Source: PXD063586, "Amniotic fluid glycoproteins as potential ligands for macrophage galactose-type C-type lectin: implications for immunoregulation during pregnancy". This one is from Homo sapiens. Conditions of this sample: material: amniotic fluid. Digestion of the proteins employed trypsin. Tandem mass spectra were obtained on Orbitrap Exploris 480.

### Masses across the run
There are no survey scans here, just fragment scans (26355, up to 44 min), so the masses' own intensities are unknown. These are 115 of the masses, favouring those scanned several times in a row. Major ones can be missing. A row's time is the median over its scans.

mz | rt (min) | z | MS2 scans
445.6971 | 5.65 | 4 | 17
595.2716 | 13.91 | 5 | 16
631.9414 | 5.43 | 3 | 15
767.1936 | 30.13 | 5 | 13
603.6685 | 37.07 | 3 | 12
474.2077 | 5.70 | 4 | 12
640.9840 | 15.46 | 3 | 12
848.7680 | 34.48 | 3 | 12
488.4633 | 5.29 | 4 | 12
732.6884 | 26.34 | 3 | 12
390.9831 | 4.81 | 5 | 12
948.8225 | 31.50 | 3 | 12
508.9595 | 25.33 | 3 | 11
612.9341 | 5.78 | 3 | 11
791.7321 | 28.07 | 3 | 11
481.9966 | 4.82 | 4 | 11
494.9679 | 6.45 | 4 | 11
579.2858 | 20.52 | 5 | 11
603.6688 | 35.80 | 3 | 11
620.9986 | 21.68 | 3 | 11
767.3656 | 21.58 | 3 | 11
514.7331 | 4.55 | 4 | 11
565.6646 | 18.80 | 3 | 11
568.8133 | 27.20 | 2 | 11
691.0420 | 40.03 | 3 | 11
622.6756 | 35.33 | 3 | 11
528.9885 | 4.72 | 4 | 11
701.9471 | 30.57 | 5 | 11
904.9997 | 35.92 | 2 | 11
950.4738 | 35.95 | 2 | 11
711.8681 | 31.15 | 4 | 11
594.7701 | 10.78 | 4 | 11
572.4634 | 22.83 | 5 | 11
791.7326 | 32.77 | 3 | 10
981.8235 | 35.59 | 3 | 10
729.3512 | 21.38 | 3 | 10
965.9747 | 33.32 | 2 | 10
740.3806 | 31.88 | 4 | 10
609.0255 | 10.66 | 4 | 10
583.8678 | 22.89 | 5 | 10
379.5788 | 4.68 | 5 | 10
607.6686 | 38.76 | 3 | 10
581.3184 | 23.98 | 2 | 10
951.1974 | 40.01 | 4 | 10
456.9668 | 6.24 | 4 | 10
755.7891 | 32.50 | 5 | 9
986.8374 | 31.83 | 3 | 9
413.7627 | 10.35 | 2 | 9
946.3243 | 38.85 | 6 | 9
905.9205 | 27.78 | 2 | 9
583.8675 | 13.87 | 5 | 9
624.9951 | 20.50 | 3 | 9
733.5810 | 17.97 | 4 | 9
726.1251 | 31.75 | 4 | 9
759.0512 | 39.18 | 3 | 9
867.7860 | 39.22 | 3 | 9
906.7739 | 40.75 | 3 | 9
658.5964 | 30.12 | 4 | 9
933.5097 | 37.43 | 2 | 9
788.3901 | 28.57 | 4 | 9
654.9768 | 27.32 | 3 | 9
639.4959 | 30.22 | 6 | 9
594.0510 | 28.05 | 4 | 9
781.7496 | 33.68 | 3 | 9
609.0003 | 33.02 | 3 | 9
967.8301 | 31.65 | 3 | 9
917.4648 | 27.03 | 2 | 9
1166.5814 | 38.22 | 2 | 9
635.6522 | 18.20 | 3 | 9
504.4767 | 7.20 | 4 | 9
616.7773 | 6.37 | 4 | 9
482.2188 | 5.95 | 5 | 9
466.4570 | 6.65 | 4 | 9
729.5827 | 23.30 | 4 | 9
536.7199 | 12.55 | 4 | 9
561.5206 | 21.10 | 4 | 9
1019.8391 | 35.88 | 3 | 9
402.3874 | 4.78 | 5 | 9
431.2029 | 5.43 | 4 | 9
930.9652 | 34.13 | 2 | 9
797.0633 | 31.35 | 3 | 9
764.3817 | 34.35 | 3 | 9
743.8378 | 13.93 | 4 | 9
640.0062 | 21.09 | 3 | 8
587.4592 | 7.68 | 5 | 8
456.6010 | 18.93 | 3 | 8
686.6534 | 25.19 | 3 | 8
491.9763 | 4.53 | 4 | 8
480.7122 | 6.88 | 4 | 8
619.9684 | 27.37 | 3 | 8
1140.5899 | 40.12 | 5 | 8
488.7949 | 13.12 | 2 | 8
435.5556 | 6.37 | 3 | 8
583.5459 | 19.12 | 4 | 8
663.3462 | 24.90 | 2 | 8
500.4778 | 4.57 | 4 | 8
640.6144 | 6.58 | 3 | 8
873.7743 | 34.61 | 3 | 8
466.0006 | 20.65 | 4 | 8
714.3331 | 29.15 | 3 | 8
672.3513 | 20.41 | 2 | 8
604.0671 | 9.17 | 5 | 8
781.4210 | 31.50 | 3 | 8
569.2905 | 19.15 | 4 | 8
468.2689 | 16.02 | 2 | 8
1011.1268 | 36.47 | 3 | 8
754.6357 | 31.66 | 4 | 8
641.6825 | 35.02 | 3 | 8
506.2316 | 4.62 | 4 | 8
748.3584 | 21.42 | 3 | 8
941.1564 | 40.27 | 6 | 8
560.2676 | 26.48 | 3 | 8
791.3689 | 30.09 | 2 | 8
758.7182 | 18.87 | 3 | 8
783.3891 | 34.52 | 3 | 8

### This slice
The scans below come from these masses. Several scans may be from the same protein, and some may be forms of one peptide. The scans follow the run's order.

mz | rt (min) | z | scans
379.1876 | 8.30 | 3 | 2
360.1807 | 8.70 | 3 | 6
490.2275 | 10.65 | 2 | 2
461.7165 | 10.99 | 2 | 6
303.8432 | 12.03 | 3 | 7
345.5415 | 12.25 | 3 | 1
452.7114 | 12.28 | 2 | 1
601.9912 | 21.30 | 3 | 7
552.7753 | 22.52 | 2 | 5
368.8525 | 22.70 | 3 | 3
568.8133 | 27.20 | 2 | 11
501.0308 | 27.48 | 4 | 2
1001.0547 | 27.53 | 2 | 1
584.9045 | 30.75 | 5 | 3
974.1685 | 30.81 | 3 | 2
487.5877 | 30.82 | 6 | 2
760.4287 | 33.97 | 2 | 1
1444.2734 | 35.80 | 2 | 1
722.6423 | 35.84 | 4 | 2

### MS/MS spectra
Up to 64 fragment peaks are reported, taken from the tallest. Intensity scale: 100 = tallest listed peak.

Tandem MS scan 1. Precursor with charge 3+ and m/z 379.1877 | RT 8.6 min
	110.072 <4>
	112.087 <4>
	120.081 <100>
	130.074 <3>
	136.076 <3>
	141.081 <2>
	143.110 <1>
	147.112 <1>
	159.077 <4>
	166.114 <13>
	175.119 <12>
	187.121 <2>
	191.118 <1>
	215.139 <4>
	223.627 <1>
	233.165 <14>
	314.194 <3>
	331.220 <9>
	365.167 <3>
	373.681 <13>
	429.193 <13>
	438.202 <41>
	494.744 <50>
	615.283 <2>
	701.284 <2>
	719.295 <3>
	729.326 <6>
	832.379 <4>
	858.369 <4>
Top hit: FLENE[Carbamidomethyl]DRR
Confidence in the match: 75%
Next best: another sequence or form [25%]
Source protein: Alpha-1-antitrypsin (SERPINA1, P01009), if the peptide is right
Peak labels:
- 112.087: imm R-NH3
- 120.081: imm F
- 166.114: y2++
- 175.119: y1
- 223.627: y3++
- 233.165: a2
- 314.194: y2-NH3
- 331.220: y2
- 365.167: y5-NH3++
- 373.681: y5++
- 429.193: y6-H2O++
- 438.202: y6++
- 494.744: y7++
- 615.283: y4-NH3
- 729.326: y5-NH3
- 858.369: y6-NH3

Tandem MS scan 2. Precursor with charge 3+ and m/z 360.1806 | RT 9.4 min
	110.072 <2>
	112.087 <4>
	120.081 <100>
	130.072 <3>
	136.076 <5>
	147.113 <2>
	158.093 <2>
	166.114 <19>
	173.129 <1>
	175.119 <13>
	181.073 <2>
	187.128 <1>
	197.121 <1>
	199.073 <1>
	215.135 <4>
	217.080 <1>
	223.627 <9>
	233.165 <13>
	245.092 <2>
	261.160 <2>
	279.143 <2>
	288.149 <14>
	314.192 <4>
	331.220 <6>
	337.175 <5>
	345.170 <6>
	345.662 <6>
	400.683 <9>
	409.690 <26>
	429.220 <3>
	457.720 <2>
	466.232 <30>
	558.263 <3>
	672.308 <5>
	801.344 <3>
Top hit: FLENEDRR
Confidence in the match: 99%
Source protein: Alpha-1-antitrypsin (SERPINA1, P01009)
Peak labels:
- 112.087: imm R-NH3
- 120.081: imm F
- 158.093: y1-NH3
- 166.114: y2++
- 175.119: y1
- 223.627: y3++
- 233.165: a2
- 261.160: b2
- 279.143: y4-H2O++
- 288.149: y4++
- 314.192: y2-NH3
- 331.220: y2
- 345.170: y5++
- 400.683: y6-H2O++
- 409.690: y6++
- 429.220: y3-NH3
- 457.720: y7-NH3++
- 466.232: y7++
- 558.263: y4-NH3
- 672.308: y5-NH3
- 801.344: y6-NH3

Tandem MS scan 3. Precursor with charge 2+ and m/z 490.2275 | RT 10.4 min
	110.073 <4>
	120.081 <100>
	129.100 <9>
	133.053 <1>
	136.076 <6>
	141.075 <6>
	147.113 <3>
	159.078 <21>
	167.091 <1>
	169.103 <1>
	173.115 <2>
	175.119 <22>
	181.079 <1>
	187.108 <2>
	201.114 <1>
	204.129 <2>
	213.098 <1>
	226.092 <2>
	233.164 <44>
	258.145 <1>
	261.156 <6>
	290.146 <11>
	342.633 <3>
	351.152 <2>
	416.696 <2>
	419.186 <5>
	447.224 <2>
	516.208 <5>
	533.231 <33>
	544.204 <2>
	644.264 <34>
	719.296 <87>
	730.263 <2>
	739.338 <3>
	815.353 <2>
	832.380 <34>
Top hit: FLE[Carbamidomethyl]NEDR
Confidence in the match: 90%
Source protein: Alpha-1-antitrypsin (SERPINA1, P01009)
Peak labels:
- 120.081: imm F
- 175.119: y1
- 233.164: a2
- 290.146: y2
- 416.696: y6++
- 419.186: y3
- 447.224: b3
- 516.208: y4-NH3
- 533.231: y4
- 719.296: y5
- 815.353: y6-NH3
- 832.380: y6

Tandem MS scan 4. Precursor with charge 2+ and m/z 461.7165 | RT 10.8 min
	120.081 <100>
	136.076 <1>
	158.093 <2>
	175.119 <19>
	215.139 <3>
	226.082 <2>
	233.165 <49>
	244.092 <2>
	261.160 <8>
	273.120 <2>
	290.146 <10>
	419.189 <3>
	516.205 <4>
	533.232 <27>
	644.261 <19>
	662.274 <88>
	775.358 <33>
Compared with scan 3, the neutral mass is about 57.02 Da lighter. The peaks in common include that scan's y1, y2, y3 and y4. Moved by the same mass: scan 3's y5 to 662.274, y6 to 775.358.
Top hit: FLENEDR
Confidence in the match: 99%
Source protein: Alpha-1-antitrypsin (SERPINA1, P01009)
Peak labels:
- 120.081: imm F
- 158.093: y1-NH3
- 175.119: y1
- 226.082: internal-EN-H2O
- 233.165: a2
- 244.092: internal-EN
- 261.160: b2
- 273.120: y2-NH3
- 290.146: y2
- 419.189: y3
- 516.205: y4-NH3
- 533.232: y4
- 644.261: y5-H2O
- 662.274: y5
- 775.358: y6

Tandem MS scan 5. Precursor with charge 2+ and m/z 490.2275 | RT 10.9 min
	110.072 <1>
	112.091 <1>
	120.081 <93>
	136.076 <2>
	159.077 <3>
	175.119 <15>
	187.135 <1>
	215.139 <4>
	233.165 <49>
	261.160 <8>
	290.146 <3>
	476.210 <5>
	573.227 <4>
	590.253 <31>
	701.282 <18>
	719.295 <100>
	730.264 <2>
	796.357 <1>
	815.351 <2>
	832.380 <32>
The same precursor as scan 3. A modification may sit on another residue here, which would move the fragments between the two sites. The peaks in common include scan 3's y1, y2, y5 and y6.
Top hit: FLENE[Carbamidomethyl]DR
Confidence in the match: 70%
Next best: another sequence or form [30%]
Source protein: Alpha-1-antitrypsin (SERPINA1, P01009), if the peptide is right
Peak labels:
- 120.081: imm F
- 175.119: y1
- 233.165: a2
- 261.160: b2
- 290.146: y2
- 476.210: y3
- 573.227: y4-NH3
- 590.253: y4
- 701.282: y5-H2O
- 719.295: y5
- 815.351: y6-NH3
- 832.380: y6

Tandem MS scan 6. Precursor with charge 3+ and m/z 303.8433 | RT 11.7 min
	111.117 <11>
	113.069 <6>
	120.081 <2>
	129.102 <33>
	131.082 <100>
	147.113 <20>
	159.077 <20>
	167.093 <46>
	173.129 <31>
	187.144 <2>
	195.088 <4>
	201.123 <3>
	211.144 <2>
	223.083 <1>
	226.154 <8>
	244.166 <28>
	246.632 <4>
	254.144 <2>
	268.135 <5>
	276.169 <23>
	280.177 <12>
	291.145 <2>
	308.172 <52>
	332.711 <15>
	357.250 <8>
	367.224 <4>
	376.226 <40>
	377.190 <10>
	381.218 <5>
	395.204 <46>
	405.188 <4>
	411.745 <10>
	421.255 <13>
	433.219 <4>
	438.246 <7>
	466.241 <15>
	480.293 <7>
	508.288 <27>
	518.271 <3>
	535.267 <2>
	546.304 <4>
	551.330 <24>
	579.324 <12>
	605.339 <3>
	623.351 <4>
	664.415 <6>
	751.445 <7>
Top hit: SASLH[Carbamidomethyl]LPK
Confidence in the match: 90%
Source protein: Alpha-1-antitrypsin (SERPINA1, P01009)
Peak labels:
- 129.102: y1-H2O
- 131.082: a2
- 147.113: y1
- 159.077: b2
- 173.129: internal-SL-CO
- 201.123: internal-SL
- 211.144: internal-LP
- 226.154: y2-H2O
- 244.166: y2
- 268.135: b5-H2O++
- 276.169: y4++
- 280.177: internal-LH[Carbamidomethyl]-CO
- 308.172: internal-LH[Carbamidomethyl]
- 332.711: y5++
- 357.250: y3
- 367.224: y6-H2O++
- 376.226: y6++
- 395.204: internal-SLH[Carbamidomethyl]
- 411.745: y7++
- 421.255: internal-LH[Carbamidomethyl]L
- 466.241: internal-ASLH[Carbamidomethyl]
- 508.288: internal-SLH[Carbamidomethyl]L
- 535.267: b5-H2O
- 551.330: y4
- 664.415: y5
- 751.445: y6

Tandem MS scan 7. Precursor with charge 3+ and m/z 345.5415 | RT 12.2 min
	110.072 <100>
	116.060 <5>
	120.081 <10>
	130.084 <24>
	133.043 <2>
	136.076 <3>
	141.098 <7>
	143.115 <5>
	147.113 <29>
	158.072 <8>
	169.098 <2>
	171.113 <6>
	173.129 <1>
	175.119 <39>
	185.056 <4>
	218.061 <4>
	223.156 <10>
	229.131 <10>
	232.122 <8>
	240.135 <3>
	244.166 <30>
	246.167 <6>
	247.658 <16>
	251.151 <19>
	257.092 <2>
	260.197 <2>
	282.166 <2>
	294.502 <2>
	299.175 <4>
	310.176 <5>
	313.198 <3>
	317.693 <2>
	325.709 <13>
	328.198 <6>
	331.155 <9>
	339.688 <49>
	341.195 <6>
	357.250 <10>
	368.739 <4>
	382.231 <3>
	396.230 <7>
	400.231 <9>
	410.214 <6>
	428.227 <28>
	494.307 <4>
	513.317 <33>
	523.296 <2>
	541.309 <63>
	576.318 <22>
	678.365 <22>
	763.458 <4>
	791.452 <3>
Compared with scan 6, the neutral mass is about 125.09 Da heavier. Shared peaks include that scan's y1, y2 and y3.
Top hit: [Delta:H(2)C(2)]-RSASLHLPK
Confidence in the match: 80%
Next best: another sequence or form [20%]
Source protein: Alpha-1-antitrypsin (SERPINA1, P01009), if the peptide is right
Peak labels:
- 110.072: imm H
- 130.084: y1-NH3
- 147.113: y1
- 223.156: internal-LH-CO
- 244.166: y2
- 247.658: y4++
- 251.151: internal-LH
- 313.198: a3
- 339.688: b6++
- 341.195: b3
- 357.250: y3
- 396.230: b7++
- 400.231: a4
- 410.214: b4-H2O
- 428.227: b4
- 494.307: y4
- 513.317: a5
- 523.296: b5-H2O
- 541.309: b5
- 678.365: b6
- 763.458: a7
- 791.452: b7

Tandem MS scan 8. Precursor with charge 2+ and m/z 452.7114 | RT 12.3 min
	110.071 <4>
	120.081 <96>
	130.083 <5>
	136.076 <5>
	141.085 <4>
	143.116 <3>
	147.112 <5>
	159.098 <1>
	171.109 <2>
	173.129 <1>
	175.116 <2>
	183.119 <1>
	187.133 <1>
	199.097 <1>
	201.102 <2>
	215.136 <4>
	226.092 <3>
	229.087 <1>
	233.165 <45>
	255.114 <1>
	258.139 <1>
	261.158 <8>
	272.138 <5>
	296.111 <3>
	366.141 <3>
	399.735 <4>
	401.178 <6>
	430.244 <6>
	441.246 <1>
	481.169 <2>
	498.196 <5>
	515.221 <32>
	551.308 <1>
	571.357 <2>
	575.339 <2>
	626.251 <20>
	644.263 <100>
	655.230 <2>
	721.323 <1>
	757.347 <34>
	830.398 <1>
Relative to scan 4, this peptide measures about 18.01 Da lighter. Shared peaks include scan 4's b2 and y1. Shifted by that mass: scan 4's y2 to 272.138, y3 to 401.178, y4 to 515.221, y5 to 644.263, y6 to 757.347.
Top hit: FLENED[Dehydrated]R
Confidence in the match: 85%
Next best: another sequence or form [15%]
Source protein: Alpha-1-antitrypsin (SERPINA1, P01009)
Peak labels:
- 120.081: imm F
- 175.116: y1
- 233.165: a2
- 261.158: b2
- 272.138: y2
- 401.178: y3
- 498.196: y4-NH3
- 515.221: y4
- 626.251: y5-H2O
- 644.263: y5
- 757.347: y6

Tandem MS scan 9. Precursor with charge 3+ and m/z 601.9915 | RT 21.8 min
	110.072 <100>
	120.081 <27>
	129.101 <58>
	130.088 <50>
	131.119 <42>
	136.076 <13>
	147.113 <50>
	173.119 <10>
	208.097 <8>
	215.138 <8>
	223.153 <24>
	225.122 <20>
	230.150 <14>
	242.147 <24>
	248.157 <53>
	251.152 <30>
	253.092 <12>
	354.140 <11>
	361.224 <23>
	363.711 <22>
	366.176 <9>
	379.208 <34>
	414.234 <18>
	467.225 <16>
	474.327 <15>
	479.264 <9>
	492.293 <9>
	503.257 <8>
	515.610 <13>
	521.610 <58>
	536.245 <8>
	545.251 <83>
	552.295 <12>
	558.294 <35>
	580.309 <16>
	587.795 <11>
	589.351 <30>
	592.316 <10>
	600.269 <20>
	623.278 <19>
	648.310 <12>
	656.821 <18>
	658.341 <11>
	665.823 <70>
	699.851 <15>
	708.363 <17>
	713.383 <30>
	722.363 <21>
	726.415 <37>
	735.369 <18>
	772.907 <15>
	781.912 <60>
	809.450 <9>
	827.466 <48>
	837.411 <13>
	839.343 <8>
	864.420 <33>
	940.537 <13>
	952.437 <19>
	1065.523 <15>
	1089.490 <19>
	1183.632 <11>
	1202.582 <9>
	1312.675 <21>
Top hit: LQHLENELTHDIITK
Confidence in the match: 99%
Source protein: Alpha-1-antitrypsin (SERPINA1, P01009)
Peak labels:
- 110.072: imm H
- 129.101: y1-H2O
- 130.088: y1-NH3
- 147.113: y1
- 215.138: internal-LT
- 223.153: internal-HL-CO
- 225.122: b2-NH3
- 230.150: y2-H2O
- 242.147: b2
- 248.157: y2
- 251.152: internal-HL
- 253.092: internal-HD
- 354.140: internal-THD
- 363.711: y6++
- 366.176: internal-HDI
- 379.208: b3
- 414.234: y7++
- 467.225: internal-LTHD
- 474.327: y4
- 479.264: internal-HDII
- 492.293: b4
- 521.610: y13+++
- 589.351: y5
- 592.316: y10++
- 656.821: b11-H2O++
- 665.823: b11++
- 713.383: y12++
- 722.363: b12++
- 726.415: y6
- 735.369: b6
- 772.907: y13-H2O++
- 781.912: y13++
- 809.450: y7-H2O
- 827.466: y7
- 864.420: b7
- 940.537: y8
- 1183.632: y10
- 1312.675: y11

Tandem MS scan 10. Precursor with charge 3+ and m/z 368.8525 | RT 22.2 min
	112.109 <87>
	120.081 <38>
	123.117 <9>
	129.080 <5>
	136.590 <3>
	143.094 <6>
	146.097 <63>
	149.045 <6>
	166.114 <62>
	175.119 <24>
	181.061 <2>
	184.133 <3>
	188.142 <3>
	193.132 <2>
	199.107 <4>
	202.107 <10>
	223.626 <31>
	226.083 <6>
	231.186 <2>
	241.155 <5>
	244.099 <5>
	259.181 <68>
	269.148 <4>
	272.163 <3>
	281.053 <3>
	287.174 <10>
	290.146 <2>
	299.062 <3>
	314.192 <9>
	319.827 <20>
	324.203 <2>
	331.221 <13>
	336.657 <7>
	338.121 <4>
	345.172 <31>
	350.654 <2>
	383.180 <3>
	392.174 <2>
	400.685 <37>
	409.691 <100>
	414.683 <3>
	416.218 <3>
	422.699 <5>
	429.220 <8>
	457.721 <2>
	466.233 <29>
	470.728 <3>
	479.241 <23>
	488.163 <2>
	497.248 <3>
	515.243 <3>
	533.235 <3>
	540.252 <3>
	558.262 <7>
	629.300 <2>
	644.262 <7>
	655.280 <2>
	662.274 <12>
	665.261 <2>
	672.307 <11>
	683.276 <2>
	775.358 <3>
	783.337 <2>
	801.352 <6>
Against scan 2, the neutral mass is about 26.02 Da heavier. The peaks in common include scan 2's y1, y2, y2++, y3++, y5++, y6++ and y7++. Moved by the same mass: that scan's b2 to 287.174.
Top hit: [Delta:H(2)C(2)]-FLENEDRR
Confidence in the match: 90%
Source protein: Alpha-1-antitrypsin (SERPINA1, P01009)
Peak labels:
- 120.081: imm F
- 146.097: a1
- 166.114: y2++
- 175.119: y1
- 223.626: y3++
- 259.181: a2
- 287.174: b2
- 314.192: y2-NH3
- 331.221: y2
- 336.657: y5-NH3++
- 345.172: y5++
- 400.685: y6-H2O++
- 409.691: y6++
- 416.218: b3
- 429.220: y3-NH3
- 457.721: y7-NH3++
- 466.233: y7++
- 488.163: internal-ENED
- 558.262: y4-NH3
- 672.307: y5-NH3
- 801.352: y6-NH3

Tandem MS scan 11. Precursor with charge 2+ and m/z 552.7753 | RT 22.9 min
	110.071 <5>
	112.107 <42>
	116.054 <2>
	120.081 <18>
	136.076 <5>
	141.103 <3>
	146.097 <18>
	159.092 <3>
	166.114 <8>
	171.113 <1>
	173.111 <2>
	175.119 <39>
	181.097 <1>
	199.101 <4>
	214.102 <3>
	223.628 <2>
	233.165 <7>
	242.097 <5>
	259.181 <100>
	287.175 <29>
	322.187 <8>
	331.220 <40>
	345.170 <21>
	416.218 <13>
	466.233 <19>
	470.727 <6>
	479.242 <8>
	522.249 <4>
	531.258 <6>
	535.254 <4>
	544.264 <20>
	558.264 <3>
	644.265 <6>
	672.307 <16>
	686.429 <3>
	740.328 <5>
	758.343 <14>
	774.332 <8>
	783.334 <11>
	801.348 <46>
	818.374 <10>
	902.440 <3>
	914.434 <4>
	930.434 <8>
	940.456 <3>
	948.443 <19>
Same neutral mass as scan 10, at another charge. Recurring here: scan 10's b2, b3, y1, y2, y5++ and y7++.
Top hit: [Delta:H(2)C(2)]-FLENEDRR
Confidence in the match: 90%
Source protein: Alpha-1-antitrypsin (SERPINA1, P01009)
Peak labels:
- 120.081: imm F
- 146.097: a1
- 175.119: y1
- 259.181: a2
- 287.175: b2
- 331.220: y2
- 345.170: y5++
- 416.218: b3
- 466.233: y7++
- 544.264: precursor-NH3++
- 558.264: y4-NH3
- 672.307: y5-NH3
- 774.332: b6
- 801.348: y6-NH3
- 818.374: y6
- 902.440: a7
- 914.434: y7-NH3
- 930.434: b7

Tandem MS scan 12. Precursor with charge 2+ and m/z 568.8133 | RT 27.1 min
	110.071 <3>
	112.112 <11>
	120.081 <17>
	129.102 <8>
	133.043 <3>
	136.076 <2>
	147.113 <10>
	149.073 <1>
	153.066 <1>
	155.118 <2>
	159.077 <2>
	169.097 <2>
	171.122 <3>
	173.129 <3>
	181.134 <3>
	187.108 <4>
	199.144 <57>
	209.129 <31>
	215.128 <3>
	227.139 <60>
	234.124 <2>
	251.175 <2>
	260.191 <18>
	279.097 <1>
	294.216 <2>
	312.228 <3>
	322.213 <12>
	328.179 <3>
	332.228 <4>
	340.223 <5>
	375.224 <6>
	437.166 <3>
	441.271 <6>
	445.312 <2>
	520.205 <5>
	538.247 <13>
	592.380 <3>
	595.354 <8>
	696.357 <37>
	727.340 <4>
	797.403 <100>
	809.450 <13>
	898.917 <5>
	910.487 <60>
Top hit: [Delta:H(2)C(2)]-LSITGTYDLK
Confidence in the match: 85%
Next best: another sequence or form [15%]
Source protein: Alpha-1-antitrypsin (SERPINA1, P01009)
Peak labels:
- 112.112: a1
- 129.102: y1-H2O
- 136.076: imm Y
- 147.113: y1
- 159.077: internal-TG
- 199.144: a2
- 209.129: b2-H2O
- 227.139: b2
- 279.097: internal-YD
- 312.228: a3
- 322.213: b3-H2O
- 340.223: b3
- 375.224: y3
- 437.166: internal-GTYD
- 441.271: b4
- 696.357: y6
- 797.403: y7
- 910.487: y8

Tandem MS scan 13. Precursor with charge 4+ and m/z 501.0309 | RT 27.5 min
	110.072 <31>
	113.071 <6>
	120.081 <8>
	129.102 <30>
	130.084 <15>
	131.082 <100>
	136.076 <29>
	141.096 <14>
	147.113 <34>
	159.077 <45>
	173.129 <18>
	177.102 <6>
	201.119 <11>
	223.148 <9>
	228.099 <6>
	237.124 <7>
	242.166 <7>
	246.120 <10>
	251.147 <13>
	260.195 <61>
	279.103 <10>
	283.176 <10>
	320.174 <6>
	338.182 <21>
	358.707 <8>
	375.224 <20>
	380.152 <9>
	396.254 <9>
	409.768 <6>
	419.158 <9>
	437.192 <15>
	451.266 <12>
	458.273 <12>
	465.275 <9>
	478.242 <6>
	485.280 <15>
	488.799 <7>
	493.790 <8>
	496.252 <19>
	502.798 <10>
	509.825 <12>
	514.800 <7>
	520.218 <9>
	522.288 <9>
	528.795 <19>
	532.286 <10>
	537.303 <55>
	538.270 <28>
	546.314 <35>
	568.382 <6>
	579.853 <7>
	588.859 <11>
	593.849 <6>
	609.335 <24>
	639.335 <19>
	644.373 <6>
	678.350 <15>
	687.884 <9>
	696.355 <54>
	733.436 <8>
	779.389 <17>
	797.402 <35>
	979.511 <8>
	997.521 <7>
Against scan 12, this peptide measures about 864.48 Da heavier. The peaks in common include that scan's y1, y3, y6 and y7.
Top hit: SASLHLPK[Carbamidomethyl]LSITGTYDLK
Confidence in the match: 70%
Next best: another sequence or form [30%]
Source protein: Alpha-1-antitrypsin (SERPINA1, P01009), if the peptide is right
Peak labels:
- 110.072: imm H
- 129.102: y1-H2O
- 131.082: a2
- 136.076: imm Y
- 147.113: y1
- 159.077: b2
- 228.099: b3-H2O
- 260.195: y2
- 283.176: internal-PK[Carbamidomethyl]
- 320.174: y5++
- 338.182: internal-SLH
- 375.224: y3
- 451.266: internal-SLHL
- 478.242: b5-H2O
- 493.790: b9-H2O++
- 496.252: b5
- 502.798: b9++
- 546.314: b10++
- 593.849: b11-H2O++
- 609.335: b6
- 639.335: y5
- 644.373: b12-H2O++
- 678.350: y6-H2O
- 687.884: y12-H2O++
- 696.355: y6
- 779.389: y7-H2O
- 797.402: y7
- 979.511: y9-H2O
- 997.521: y9

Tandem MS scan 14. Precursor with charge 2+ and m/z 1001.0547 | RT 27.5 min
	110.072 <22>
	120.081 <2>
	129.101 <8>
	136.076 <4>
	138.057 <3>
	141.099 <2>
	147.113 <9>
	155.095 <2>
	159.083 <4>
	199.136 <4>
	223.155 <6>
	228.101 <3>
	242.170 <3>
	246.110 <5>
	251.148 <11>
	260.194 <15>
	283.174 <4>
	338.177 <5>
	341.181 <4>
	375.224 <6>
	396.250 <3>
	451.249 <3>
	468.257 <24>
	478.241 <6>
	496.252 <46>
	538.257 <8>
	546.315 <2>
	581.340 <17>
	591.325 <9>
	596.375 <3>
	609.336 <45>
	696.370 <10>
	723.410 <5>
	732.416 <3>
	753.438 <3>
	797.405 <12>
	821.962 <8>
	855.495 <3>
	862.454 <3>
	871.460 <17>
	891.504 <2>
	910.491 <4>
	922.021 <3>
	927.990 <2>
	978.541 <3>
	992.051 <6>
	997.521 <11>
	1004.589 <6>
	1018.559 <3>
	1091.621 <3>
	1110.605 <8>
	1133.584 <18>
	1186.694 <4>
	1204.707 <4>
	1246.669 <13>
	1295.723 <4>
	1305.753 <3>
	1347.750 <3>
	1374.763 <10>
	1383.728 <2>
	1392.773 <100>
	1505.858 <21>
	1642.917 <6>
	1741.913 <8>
Compared with scan 6, this peptide measures about 1091.59 Da heavier. Recurring here: scan 6's y1. Shifted by that mass, divided by the ion's charge: that scan's y4 to 1642.917 (y14 here), y4++ to 821.962 (y14++ here), y6++ to 922.021 (y16++ here).
Top hit: SASLHLPK[Carbamidomethyl]LSITGTYDLK
Confidence in the match: 90%
Source protein: Alpha-1-antitrypsin (SERPINA1, P01009)
Peak labels:
- 110.072: imm H
- 129.101: y1-H2O
- 136.076: imm Y
- 147.113: y1
- 228.101: b3-H2O
- 246.110: b3
- 260.194: y2
- 341.181: b4-H2O
- 375.224: y3
- 468.257: a5
- 478.241: b5-H2O
- 496.252: b5
- 546.315: b10++
- 581.340: a6
- 591.325: b6-H2O
- 596.375: internal-PK[Carbamidomethyl]LSI
- 609.336: b6
- 723.410: b14-H2O++
- 732.416: b14++
- 753.438: y13++
- 797.405: y7
- 821.962: y14++
- 862.454: b16-H2O++
- 871.460: b16++
- 891.504: b8
- 910.491: y8
- 922.021: y16++
- 992.051: precursor-H2O++
- 997.521: y9
- 1004.589: b9
- 1091.621: b10
- 1110.605: y10
- 1186.694: b11-H2O
- 1204.707: b11
- 1295.723: y11
- 1305.753: b12
- 1374.763: y12-H2O
- 1392.773: y12
- 1505.858: y13
- 1642.917: y14
- 1741.913: b16

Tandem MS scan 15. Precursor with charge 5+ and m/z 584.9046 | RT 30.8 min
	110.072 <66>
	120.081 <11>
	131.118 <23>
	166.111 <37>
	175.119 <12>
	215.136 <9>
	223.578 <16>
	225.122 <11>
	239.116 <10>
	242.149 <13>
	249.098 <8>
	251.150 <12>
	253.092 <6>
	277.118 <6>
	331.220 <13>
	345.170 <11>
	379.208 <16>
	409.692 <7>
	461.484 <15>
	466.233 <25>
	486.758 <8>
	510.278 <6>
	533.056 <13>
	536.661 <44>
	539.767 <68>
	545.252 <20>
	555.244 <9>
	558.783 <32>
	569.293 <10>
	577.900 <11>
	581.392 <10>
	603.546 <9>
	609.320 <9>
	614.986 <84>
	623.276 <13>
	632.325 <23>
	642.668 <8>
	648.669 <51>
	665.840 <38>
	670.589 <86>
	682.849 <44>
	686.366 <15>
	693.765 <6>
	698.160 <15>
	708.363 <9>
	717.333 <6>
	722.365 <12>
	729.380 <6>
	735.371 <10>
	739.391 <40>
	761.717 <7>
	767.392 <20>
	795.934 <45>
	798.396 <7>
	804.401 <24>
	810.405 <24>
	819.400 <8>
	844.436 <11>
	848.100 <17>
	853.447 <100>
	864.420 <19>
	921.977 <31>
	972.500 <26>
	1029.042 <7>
Relative to scan 9, the neutral mass is about 1116.53 Da heavier. Recurring here: scan 9's b2, b3, b6, b7 and b12++. Shifted by that mass, divided by the ion's charge: scan 9's y7++ to 972.500 (y15++ here).
Top hit: LQHLENELTHDIITK[Carbamidomethyl]FLENEDRR
Confidence in the match: 90%
Source protein: Alpha-1-antitrypsin (SERPINA1, P01009)
Peak labels:
- 110.072: imm H
- 120.081: imm F
- 166.111: y2++
- 175.119: y1
- 225.122: b2-NH3
- 239.116: internal-TH
- 242.149: b2
- 251.150: internal-HL
- 253.092: internal-HD
- 331.220: y2
- 345.170: y5++
- 379.208: b3
- 409.692: y6++
- 466.233: y7++
- 539.767: y8++
- 632.325: y9++
- 648.669: y15+++
- 682.849: y10++
- 686.366: y16+++
- 722.365: b12++
- 729.380: y17+++
- 735.371: b6
- 739.391: y11++
- 767.392: y18+++
- 795.934: y12++
- 810.405: y19+++
- 844.436: y13-H2O++
- 848.100: y20+++
- 853.447: y13++
- 864.420: b7
- 972.500: y15++
- 1029.042: y16++

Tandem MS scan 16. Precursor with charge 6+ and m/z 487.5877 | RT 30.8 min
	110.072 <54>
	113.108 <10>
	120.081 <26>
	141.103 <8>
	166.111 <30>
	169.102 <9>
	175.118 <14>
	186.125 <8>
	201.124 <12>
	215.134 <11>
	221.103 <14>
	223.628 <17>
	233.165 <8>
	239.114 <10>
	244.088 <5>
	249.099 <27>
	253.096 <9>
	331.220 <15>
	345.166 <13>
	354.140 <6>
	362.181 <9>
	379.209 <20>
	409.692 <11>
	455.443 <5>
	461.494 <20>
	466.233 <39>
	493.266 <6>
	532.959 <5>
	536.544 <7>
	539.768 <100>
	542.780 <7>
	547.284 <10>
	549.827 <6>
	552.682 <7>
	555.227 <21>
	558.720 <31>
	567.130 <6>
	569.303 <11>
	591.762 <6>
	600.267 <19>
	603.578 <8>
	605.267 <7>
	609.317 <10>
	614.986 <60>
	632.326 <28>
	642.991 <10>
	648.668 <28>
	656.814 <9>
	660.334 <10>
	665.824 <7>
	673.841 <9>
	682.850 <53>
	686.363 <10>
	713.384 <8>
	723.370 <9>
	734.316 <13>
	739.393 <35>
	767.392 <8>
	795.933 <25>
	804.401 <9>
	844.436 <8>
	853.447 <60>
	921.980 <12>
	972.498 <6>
Same neutral mass as scan 15, at another charge and at about the same time. The peaks in common include that scan's y10++, y11++, y12++, y13++, y15++, y15+++, y16+++ and y18+++.
Top hit: LQHLENELTHDIITK[Carbamidomethyl]FLENEDRR
Confidence in the match: 90%
Source protein: Alpha-1-antitrypsin (SERPINA1, P01009)
Peak labels:
- 110.072: imm H
- 120.081: imm F
- 166.111: y2++
- 175.118: y1
- 221.103: internal-TH-H2O
- 223.628: y3++
- 239.114: internal-TH
- 253.096: internal-HD
- 331.220: y2
- 345.166: y5++
- 354.140: internal-THD
- 362.181: b3-NH3
- 379.209: b3
- 409.692: y6++
- 466.233: y7++
- 493.266: y11+++
- 539.768: y8++
- 569.303: y13+++
- 632.326: y9++
- 648.668: y15+++
- 656.814: b11-H2O++
- 665.824: b11++
- 673.841: y10-H2O++
- 682.850: y10++
- 686.363: y16+++
- 739.393: y11++
- 767.392: y18+++
- 795.933: y12++
- 844.436: y13-H2O++
- 853.447: y13++
- 972.498: y15++

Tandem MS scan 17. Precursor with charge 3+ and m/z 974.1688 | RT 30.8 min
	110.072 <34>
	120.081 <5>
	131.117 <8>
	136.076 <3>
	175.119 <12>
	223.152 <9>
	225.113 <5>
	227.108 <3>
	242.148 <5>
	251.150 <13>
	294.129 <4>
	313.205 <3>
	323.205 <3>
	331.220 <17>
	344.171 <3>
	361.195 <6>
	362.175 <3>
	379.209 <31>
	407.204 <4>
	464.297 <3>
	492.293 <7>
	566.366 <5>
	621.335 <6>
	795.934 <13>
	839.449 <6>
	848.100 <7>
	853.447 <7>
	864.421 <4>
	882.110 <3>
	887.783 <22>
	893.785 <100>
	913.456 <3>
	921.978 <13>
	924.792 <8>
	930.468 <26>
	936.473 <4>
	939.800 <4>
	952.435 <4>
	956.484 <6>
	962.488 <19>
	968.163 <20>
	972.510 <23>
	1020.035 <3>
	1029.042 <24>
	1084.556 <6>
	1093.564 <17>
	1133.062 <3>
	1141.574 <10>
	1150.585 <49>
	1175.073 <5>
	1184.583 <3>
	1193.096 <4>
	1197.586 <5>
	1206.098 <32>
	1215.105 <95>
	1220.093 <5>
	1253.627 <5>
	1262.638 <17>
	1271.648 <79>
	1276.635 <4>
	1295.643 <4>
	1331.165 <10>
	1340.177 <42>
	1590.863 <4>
Top hit: LQHLENELTHDIITK[Carbamidomethyl]FLENEDRR
Confidence in the match: 45%
Next best: LQHLENELTHDIITKFLENE[Carbamidomethyl]DRR [10%]; LQHLENELTHDIITKFLE[Carbamidomethyl]NEDRR [10%]; LQHLENELTHDIITKFLENED[Carbamidomethyl]RR [5%]; another sequence or form [30%]
Source protein: Alpha-1-antitrypsin (SERPINA1, P01009), if the peptide is right
Peak labels (top candidate):
- 110.072: imm H
- 120.081: imm F
- 175.119: y1
- 242.148: b2
- 251.150: internal-HL
- 331.220: y2
- 361.195: b3-H2O
- 379.209: b3
- 464.297: a4
- 492.293: b4
- 621.335: b5
- 795.934: y12++
- 848.100: y20+++
- 853.447: y13++
- 864.421: b7
- 893.785: y21+++
- 913.456: y7-H2O
- 936.473: y22+++
- 968.163: precursor-H2O+++
- 1020.035: y16-H2O++
- 1029.042: y16++
- 1084.556: y17-H2O++
- 1093.564: y17++
- 1141.574: y18-H2O++
- 1150.585: y18++
- 1206.098: y19-H2O++
- 1215.105: y19++
- 1262.638: y20-H2O++
- 1271.648: y20++
- 1295.643: b21++
- 1331.165: y21-H2O++
- 1340.177: y21++
- 1590.863: y12

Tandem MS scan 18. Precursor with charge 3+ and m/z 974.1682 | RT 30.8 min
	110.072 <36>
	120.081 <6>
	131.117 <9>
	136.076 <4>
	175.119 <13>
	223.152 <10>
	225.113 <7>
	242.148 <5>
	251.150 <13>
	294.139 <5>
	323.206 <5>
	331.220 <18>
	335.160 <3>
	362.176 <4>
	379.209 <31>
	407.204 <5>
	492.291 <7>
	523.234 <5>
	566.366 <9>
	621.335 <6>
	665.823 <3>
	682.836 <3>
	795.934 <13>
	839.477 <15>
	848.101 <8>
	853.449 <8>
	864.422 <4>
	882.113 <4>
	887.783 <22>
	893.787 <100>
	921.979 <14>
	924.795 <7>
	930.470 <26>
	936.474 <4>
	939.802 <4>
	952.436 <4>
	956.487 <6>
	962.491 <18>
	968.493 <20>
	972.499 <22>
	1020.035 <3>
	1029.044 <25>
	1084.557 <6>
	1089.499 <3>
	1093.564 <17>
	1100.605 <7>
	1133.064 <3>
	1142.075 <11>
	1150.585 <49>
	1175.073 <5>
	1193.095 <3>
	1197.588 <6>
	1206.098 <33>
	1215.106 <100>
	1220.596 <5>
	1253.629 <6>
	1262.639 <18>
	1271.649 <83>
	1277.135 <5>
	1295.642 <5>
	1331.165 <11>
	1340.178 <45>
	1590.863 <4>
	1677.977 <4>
Top hit: LQHLENELTHDIITK[Carbamidomethyl]FLENEDRR
Confidence in the match: 40%
Next best: LQHLENELTHDIITKFLENE[Carbamidomethyl]DRR [10%]; LQHLENELTHDIITKFLE[Carbamidomethyl]NEDRR [10%]; LQHLENELTHDIITKFLENED[Carbamidomethyl]RR [5%]; another sequence or form [35%]
Source protein: Alpha-1-antitrypsin (SERPINA1, P01009), if the peptide is right
Peak labels (top candidate):
- 110.072: imm H
- 120.081: imm F
- 175.119: y1
- 242.148: b2
- 251.150: internal-HL
- 331.220: y2
- 379.209: b3
- 492.291: b4
- 621.335: b5
- 665.823: b11++
- 795.934: y12++
- 848.101: y20+++
- 853.449: y13++
- 864.422: b7
- 893.787: y21+++
- 936.474: y22+++
- 968.493: precursor-NH3+++
- 972.499: y15++
- 1020.035: y16-H2O++
- 1029.044: y16++
- 1084.557: y17-H2O++
- 1093.564: y17++
- 1142.075: y18-NH3++
- 1150.585: y18++
- 1206.098: y19-H2O++
- 1215.106: y19++
- 1262.639: y20-H2O++
- 1271.649: y20++
- 1295.642: b21++
- 1331.165: y21-H2O++
- 1340.178: y21++
- 1590.863: y12

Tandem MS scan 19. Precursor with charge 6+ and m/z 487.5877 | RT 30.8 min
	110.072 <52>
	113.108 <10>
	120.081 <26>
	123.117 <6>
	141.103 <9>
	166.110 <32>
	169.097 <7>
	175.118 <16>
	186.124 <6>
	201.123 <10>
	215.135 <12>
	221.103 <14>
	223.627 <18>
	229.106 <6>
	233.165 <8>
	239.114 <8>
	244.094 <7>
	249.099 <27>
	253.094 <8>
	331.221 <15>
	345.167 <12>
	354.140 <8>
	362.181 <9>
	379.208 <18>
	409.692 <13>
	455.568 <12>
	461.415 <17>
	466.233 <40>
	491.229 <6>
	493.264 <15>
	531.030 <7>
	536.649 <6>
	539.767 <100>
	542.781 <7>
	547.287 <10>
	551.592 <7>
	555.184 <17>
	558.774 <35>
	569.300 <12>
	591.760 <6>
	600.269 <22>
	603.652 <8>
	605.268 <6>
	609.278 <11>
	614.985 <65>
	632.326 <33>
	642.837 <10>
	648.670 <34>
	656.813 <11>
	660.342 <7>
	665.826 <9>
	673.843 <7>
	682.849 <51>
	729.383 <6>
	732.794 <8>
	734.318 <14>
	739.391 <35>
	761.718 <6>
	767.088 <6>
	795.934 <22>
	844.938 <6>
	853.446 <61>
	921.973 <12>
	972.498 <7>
The same precursor as scan 16 and at about the same time. Recurring here: scan 16's y10++, y11++, y11+++, y12++, y13++, y13+++, y15++ and y15+++.
Top hit: LQHLENELTHDIITK[Carbamidomethyl]FLENEDRR
Confidence in the match: 90%
Source protein: Alpha-1-antitrypsin (SERPINA1, P01009)
Peak labels:
- 110.072: imm H
- 120.081: imm F
- 166.110: y2++
- 175.118: y1
- 221.103: internal-TH-H2O
- 223.627: y3++
- 239.114: internal-TH
- 244.094: internal-EN
- 253.094: internal-HD
- 331.221: y2
- 345.167: y5++
- 354.140: internal-THD
- 362.181: b3-NH3
- 379.208: b3
- 409.692: y6++
- 455.568: y10+++
- 466.233: y7++
- 493.264: y11+++
- 539.767: y8++
- 569.300: y13+++
- 632.326: y9++
- 648.670: y15+++
- 656.813: b11-H2O++
- 665.826: b11++
- 673.843: y10-H2O++
- 682.849: y10++
- 729.383: y17+++
- 739.391: y11++
- 795.934: y12++
- 844.938: y13-NH3++
- 853.446: y13++
- 972.498: y15++

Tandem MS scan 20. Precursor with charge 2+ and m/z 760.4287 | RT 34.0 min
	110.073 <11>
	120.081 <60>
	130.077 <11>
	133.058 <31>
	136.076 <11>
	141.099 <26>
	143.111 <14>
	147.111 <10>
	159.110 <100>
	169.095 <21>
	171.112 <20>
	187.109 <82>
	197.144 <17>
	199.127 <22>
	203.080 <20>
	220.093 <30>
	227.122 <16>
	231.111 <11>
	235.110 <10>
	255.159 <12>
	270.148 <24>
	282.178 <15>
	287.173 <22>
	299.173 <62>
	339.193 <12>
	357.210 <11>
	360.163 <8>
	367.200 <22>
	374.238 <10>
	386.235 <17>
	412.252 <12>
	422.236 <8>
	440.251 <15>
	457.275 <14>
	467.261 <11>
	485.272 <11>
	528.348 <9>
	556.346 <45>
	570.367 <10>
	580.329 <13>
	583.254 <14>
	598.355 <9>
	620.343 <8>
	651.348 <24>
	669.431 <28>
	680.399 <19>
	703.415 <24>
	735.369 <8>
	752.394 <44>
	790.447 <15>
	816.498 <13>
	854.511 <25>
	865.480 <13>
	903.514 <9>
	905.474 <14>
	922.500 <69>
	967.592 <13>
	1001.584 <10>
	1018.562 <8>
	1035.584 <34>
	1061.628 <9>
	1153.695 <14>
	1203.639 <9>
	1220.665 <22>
Top hit: SVLGQLGITKVFSNG
Confidence in the match: 99%
Source protein: Alpha-1-antitrypsin (SERPINA1, P01009)
Peak labels:
- 120.081: imm F
- 159.110: a2
- 169.095: b2-H2O
- 171.112: internal-LG
- 187.109: b2
- 235.110: internal-FS
- 282.178: b3-H2O
- 299.173: internal-LGQ
- 357.210: b4
- 457.275: a5
- 467.261: b5-H2O
- 485.272: b5
- 598.355: b6
- 651.348: y6
- 735.369: y7-NH3
- 752.394: y7
- 865.480: y8
- 905.474: y9-NH3
- 922.500: y9
- 1018.562: y10-NH3
- 1035.584: y10
- 1203.639: y12-NH3
- 1220.665: y12

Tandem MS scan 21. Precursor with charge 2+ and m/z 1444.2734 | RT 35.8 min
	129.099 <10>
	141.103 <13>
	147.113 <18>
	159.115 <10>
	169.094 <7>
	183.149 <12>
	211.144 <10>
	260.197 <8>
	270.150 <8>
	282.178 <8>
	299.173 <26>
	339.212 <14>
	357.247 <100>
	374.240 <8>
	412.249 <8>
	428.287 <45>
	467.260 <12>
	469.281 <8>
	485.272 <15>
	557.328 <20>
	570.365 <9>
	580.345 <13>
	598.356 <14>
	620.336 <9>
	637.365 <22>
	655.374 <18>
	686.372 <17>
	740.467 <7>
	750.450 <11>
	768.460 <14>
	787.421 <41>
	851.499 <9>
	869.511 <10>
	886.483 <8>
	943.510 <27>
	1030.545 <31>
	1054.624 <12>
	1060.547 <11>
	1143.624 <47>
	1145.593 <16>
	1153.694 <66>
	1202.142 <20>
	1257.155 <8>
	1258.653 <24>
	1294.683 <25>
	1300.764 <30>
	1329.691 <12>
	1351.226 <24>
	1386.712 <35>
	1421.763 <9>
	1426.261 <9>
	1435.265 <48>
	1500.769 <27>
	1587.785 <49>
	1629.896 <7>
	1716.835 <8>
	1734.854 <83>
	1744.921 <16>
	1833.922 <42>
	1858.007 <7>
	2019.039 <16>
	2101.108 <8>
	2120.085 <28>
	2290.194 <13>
Relative to scan 20, the neutral mass is about 1367.69 Da heavier. Shared peaks include that scan's b5 and b6. Shifted by that mass: scan 20's y6 to 2019.039 (y19 here), y7 to 2120.085 (y20 here), y9 to 2290.194 (y22 here).
Top hit: SVLGQLGITK[Carbamidomethyl]VFSNGADLSGVTEEAPLK
Confidence in the match: 90%
Source protein: Alpha-1-antitrypsin (SERPINA1, P01009)
Peak labels:
- 147.113: y1
- 159.115: a2
- 169.094: b2-H2O
- 183.149: internal-PL-CO
- 211.144: internal-PL
- 260.197: y2
- 282.178: b3-H2O
- 299.173: internal-LGQ
- 357.247: y3
- 428.287: y4
- 467.260: b5-H2O
- 485.272: b5
- 557.328: y5
- 570.365: a6
- 580.345: b6-H2O
- 598.356: b6
- 637.365: b7-H2O
- 655.374: b7
- 686.372: y6
- 740.467: a8
- 750.450: b8-H2O
- 768.460: b8
- 787.421: y7
- 851.499: b9-H2O
- 869.511: b9
- 886.483: y8
- 943.510: y9
- 1030.545: y10
- 1054.624: b10
- 1060.547: y20++
- 1143.624: y11
- 1145.593: y22++
- 1153.694: b11
- 1202.142: y23++
- 1257.155: b25-H2O++
- 1258.653: y12
- 1294.683: y25++
- 1300.764: b12
- 1329.691: y13
- 1351.226: y26++
- 1386.712: y14
- 1435.265: precursor-H2O++
- 1587.785: y16
- 1629.896: b16
- 1716.835: y17-H2O
- 1734.854: y17
- 1744.921: b17
- 1833.922: y18
- 1858.007: b18
- 2019.039: y19
- 2120.085: y20
- 2290.194: y22

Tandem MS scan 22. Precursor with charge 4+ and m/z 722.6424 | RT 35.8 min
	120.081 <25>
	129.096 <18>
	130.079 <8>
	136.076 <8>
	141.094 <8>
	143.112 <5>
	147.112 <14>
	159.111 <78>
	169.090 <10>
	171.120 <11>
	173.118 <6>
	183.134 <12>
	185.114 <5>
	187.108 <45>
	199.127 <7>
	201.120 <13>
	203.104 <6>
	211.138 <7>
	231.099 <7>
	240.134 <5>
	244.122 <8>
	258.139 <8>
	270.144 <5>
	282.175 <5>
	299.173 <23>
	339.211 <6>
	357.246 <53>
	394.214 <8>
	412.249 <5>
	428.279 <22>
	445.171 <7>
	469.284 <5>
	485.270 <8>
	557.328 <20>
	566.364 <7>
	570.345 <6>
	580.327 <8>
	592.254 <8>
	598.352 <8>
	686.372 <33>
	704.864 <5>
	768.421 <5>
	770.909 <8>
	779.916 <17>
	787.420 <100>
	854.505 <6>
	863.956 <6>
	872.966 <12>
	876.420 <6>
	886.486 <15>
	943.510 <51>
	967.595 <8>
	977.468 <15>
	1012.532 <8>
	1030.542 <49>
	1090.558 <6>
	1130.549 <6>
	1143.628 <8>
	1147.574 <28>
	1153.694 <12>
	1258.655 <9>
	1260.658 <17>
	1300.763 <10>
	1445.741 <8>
The same neutral mass as scan 21, at another charge and at about the same time. Recurring here: scan 21's y5, y6, y7, y8, y9, y10, y11 and y12.
Top hit: SVLGQLGITK[Carbamidomethyl]VFSNGADLSGVTEEAPLK
Confidence in the match: 70%
Next best: another sequence or form [30%]
Source protein: Alpha-1-antitrypsin (SERPINA1, P01009), if the peptide is right
Peak labels:
- 120.081: imm F
- 147.112: y1
- 159.111: a2
- 187.108: b2
- 203.104: internal-TE-CO
- 231.099: internal-TE
- 299.173: internal-LGQ
- 357.246: y3
- 394.214: y7++
- 485.270: b5
- 557.328: y5
- 598.352: b6
- 686.372: y6
- 787.420: y7
- 863.956: b17-H2O++
- 872.966: b17++
- 886.486: y8
- 943.510: y9
- 1012.532: y10-H2O
- 1030.542: y10
- 1143.628: y11
- 1153.694: b11
- 1258.655: y12
- 1300.763: b12

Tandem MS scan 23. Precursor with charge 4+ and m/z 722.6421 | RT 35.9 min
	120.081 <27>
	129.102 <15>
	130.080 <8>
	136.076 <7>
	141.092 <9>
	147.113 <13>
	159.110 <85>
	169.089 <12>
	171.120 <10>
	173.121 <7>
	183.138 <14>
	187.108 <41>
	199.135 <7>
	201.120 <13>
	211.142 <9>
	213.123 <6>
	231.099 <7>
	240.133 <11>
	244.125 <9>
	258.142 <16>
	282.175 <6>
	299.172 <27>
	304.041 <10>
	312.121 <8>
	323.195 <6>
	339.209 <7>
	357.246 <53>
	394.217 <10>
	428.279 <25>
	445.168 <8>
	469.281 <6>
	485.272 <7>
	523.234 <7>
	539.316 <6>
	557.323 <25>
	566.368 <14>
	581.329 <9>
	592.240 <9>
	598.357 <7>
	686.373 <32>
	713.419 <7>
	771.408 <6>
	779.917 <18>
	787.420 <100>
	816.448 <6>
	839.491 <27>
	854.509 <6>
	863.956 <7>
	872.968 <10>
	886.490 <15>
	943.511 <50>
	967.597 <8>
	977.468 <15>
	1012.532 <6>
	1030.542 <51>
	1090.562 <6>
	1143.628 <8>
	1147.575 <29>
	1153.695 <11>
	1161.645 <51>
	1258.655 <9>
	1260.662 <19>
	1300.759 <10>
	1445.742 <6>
The same neutral mass as scan 21, at another charge and at about the same time. Shared peaks include that scan's y3, y6, y7, y8, y9, y10, y11 and y12.
Top hit: SVLGQLGITK[Carbamidomethyl]VFSNGADLSGVTEEAPLK
Confidence in the match: 70%
Next best: another sequence or form [30%]
Source protein: Alpha-1-antitrypsin (SERPINA1, P01009), if the peptide is right
Peak labels:
- 120.081: imm F
- 129.102: y1-H2O
- 147.113: y1
- 187.108: b2
- 211.142: internal-PL
- 231.099: internal-TE
- 299.172: internal-LGQ
- 357.246: y3
- 394.217: y7++
- 485.272: b5
- 539.316: y5-H2O
- 581.329: b6-NH3
- 598.357: b6
- 686.373: y6
- 787.420: y7
- 863.956: b17-H2O++
- 872.968: b17++
- 886.490: y8
- 943.511: y9
- 1012.532: y10-H2O
- 1030.542: y10
- 1143.628: y11
- 1153.695: b11
- 1258.655: y12
- 1300.759: b12

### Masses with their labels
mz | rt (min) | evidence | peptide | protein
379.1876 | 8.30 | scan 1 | FLENE[Carbamidomethyl]DRR (uncertain) | SERPINA1, if the peptide is right
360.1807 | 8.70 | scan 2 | FLENEDRR | SERPINA1
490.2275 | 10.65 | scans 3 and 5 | FLE[Carbamidomethyl]NEDR | SERPINA1
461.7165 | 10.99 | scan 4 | FLENEDR | SERPINA1
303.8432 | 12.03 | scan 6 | SASLH[Carbamidomethyl]LPK | SERPINA1
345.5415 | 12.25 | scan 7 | [Delta:H(2)C(2)]-RSASLHLPK (uncertain) | SERPINA1, if the peptide is right
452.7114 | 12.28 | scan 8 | FLENED[Dehydrated]R | SERPINA1
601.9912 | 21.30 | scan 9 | LQHLENELTHDIITK | SERPINA1
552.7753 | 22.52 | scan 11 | [Delta:H(2)C(2)]-FLENEDRR | SERPINA1
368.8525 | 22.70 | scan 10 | [Delta:H(2)C(2)]-FLENEDRR | SERPINA1
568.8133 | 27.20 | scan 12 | [Delta:H(2)C(2)]-LSITGTYDLK | SERPINA1
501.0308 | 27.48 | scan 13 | SASLHLPK[Carbamidomethyl]LSITGTYDLK (uncertain) | SERPINA1, if the peptide is right
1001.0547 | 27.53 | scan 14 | SASLHLPK[Carbamidomethyl]LSITGTYDLK | SERPINA1
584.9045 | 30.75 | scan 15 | LQHLENELTHDIITK[Carbamidomethyl]FLENEDRR | SERPINA1
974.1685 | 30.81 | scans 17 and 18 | LQHLENELTHDIITK[Carbamidomethyl]FLENEDRR (only a guess) | SERPINA1, if the peptide is right
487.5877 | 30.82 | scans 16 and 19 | LQHLENELTHDIITK[Carbamidomethyl]FLENEDRR | SERPINA1
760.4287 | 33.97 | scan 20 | SVLGQLGITKVFSNG | SERPINA1
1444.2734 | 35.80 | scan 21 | SVLGQLGITK[Carbamidomethyl]VFSNGADLSGVTEEAPLK | SERPINA1
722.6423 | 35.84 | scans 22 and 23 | SVLGQLGITK[Carbamidomethyl]VFSNGADLSGVTEEAPLK (uncertain) | SERPINA1, if the peptide is right

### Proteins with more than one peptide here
- Scans 2, 3, 4, 6, 8, 9, 10, 11, 12, 14, 15, 16, 19, 20 and 21: 9 peptides of Alpha-1-antitrypsin (SERPINA1, P01009). These scans cover residues 284-352 of its 418 residues. Scans 1, 5, 7, 13, 17, 18, 22 and 23 may belong here too.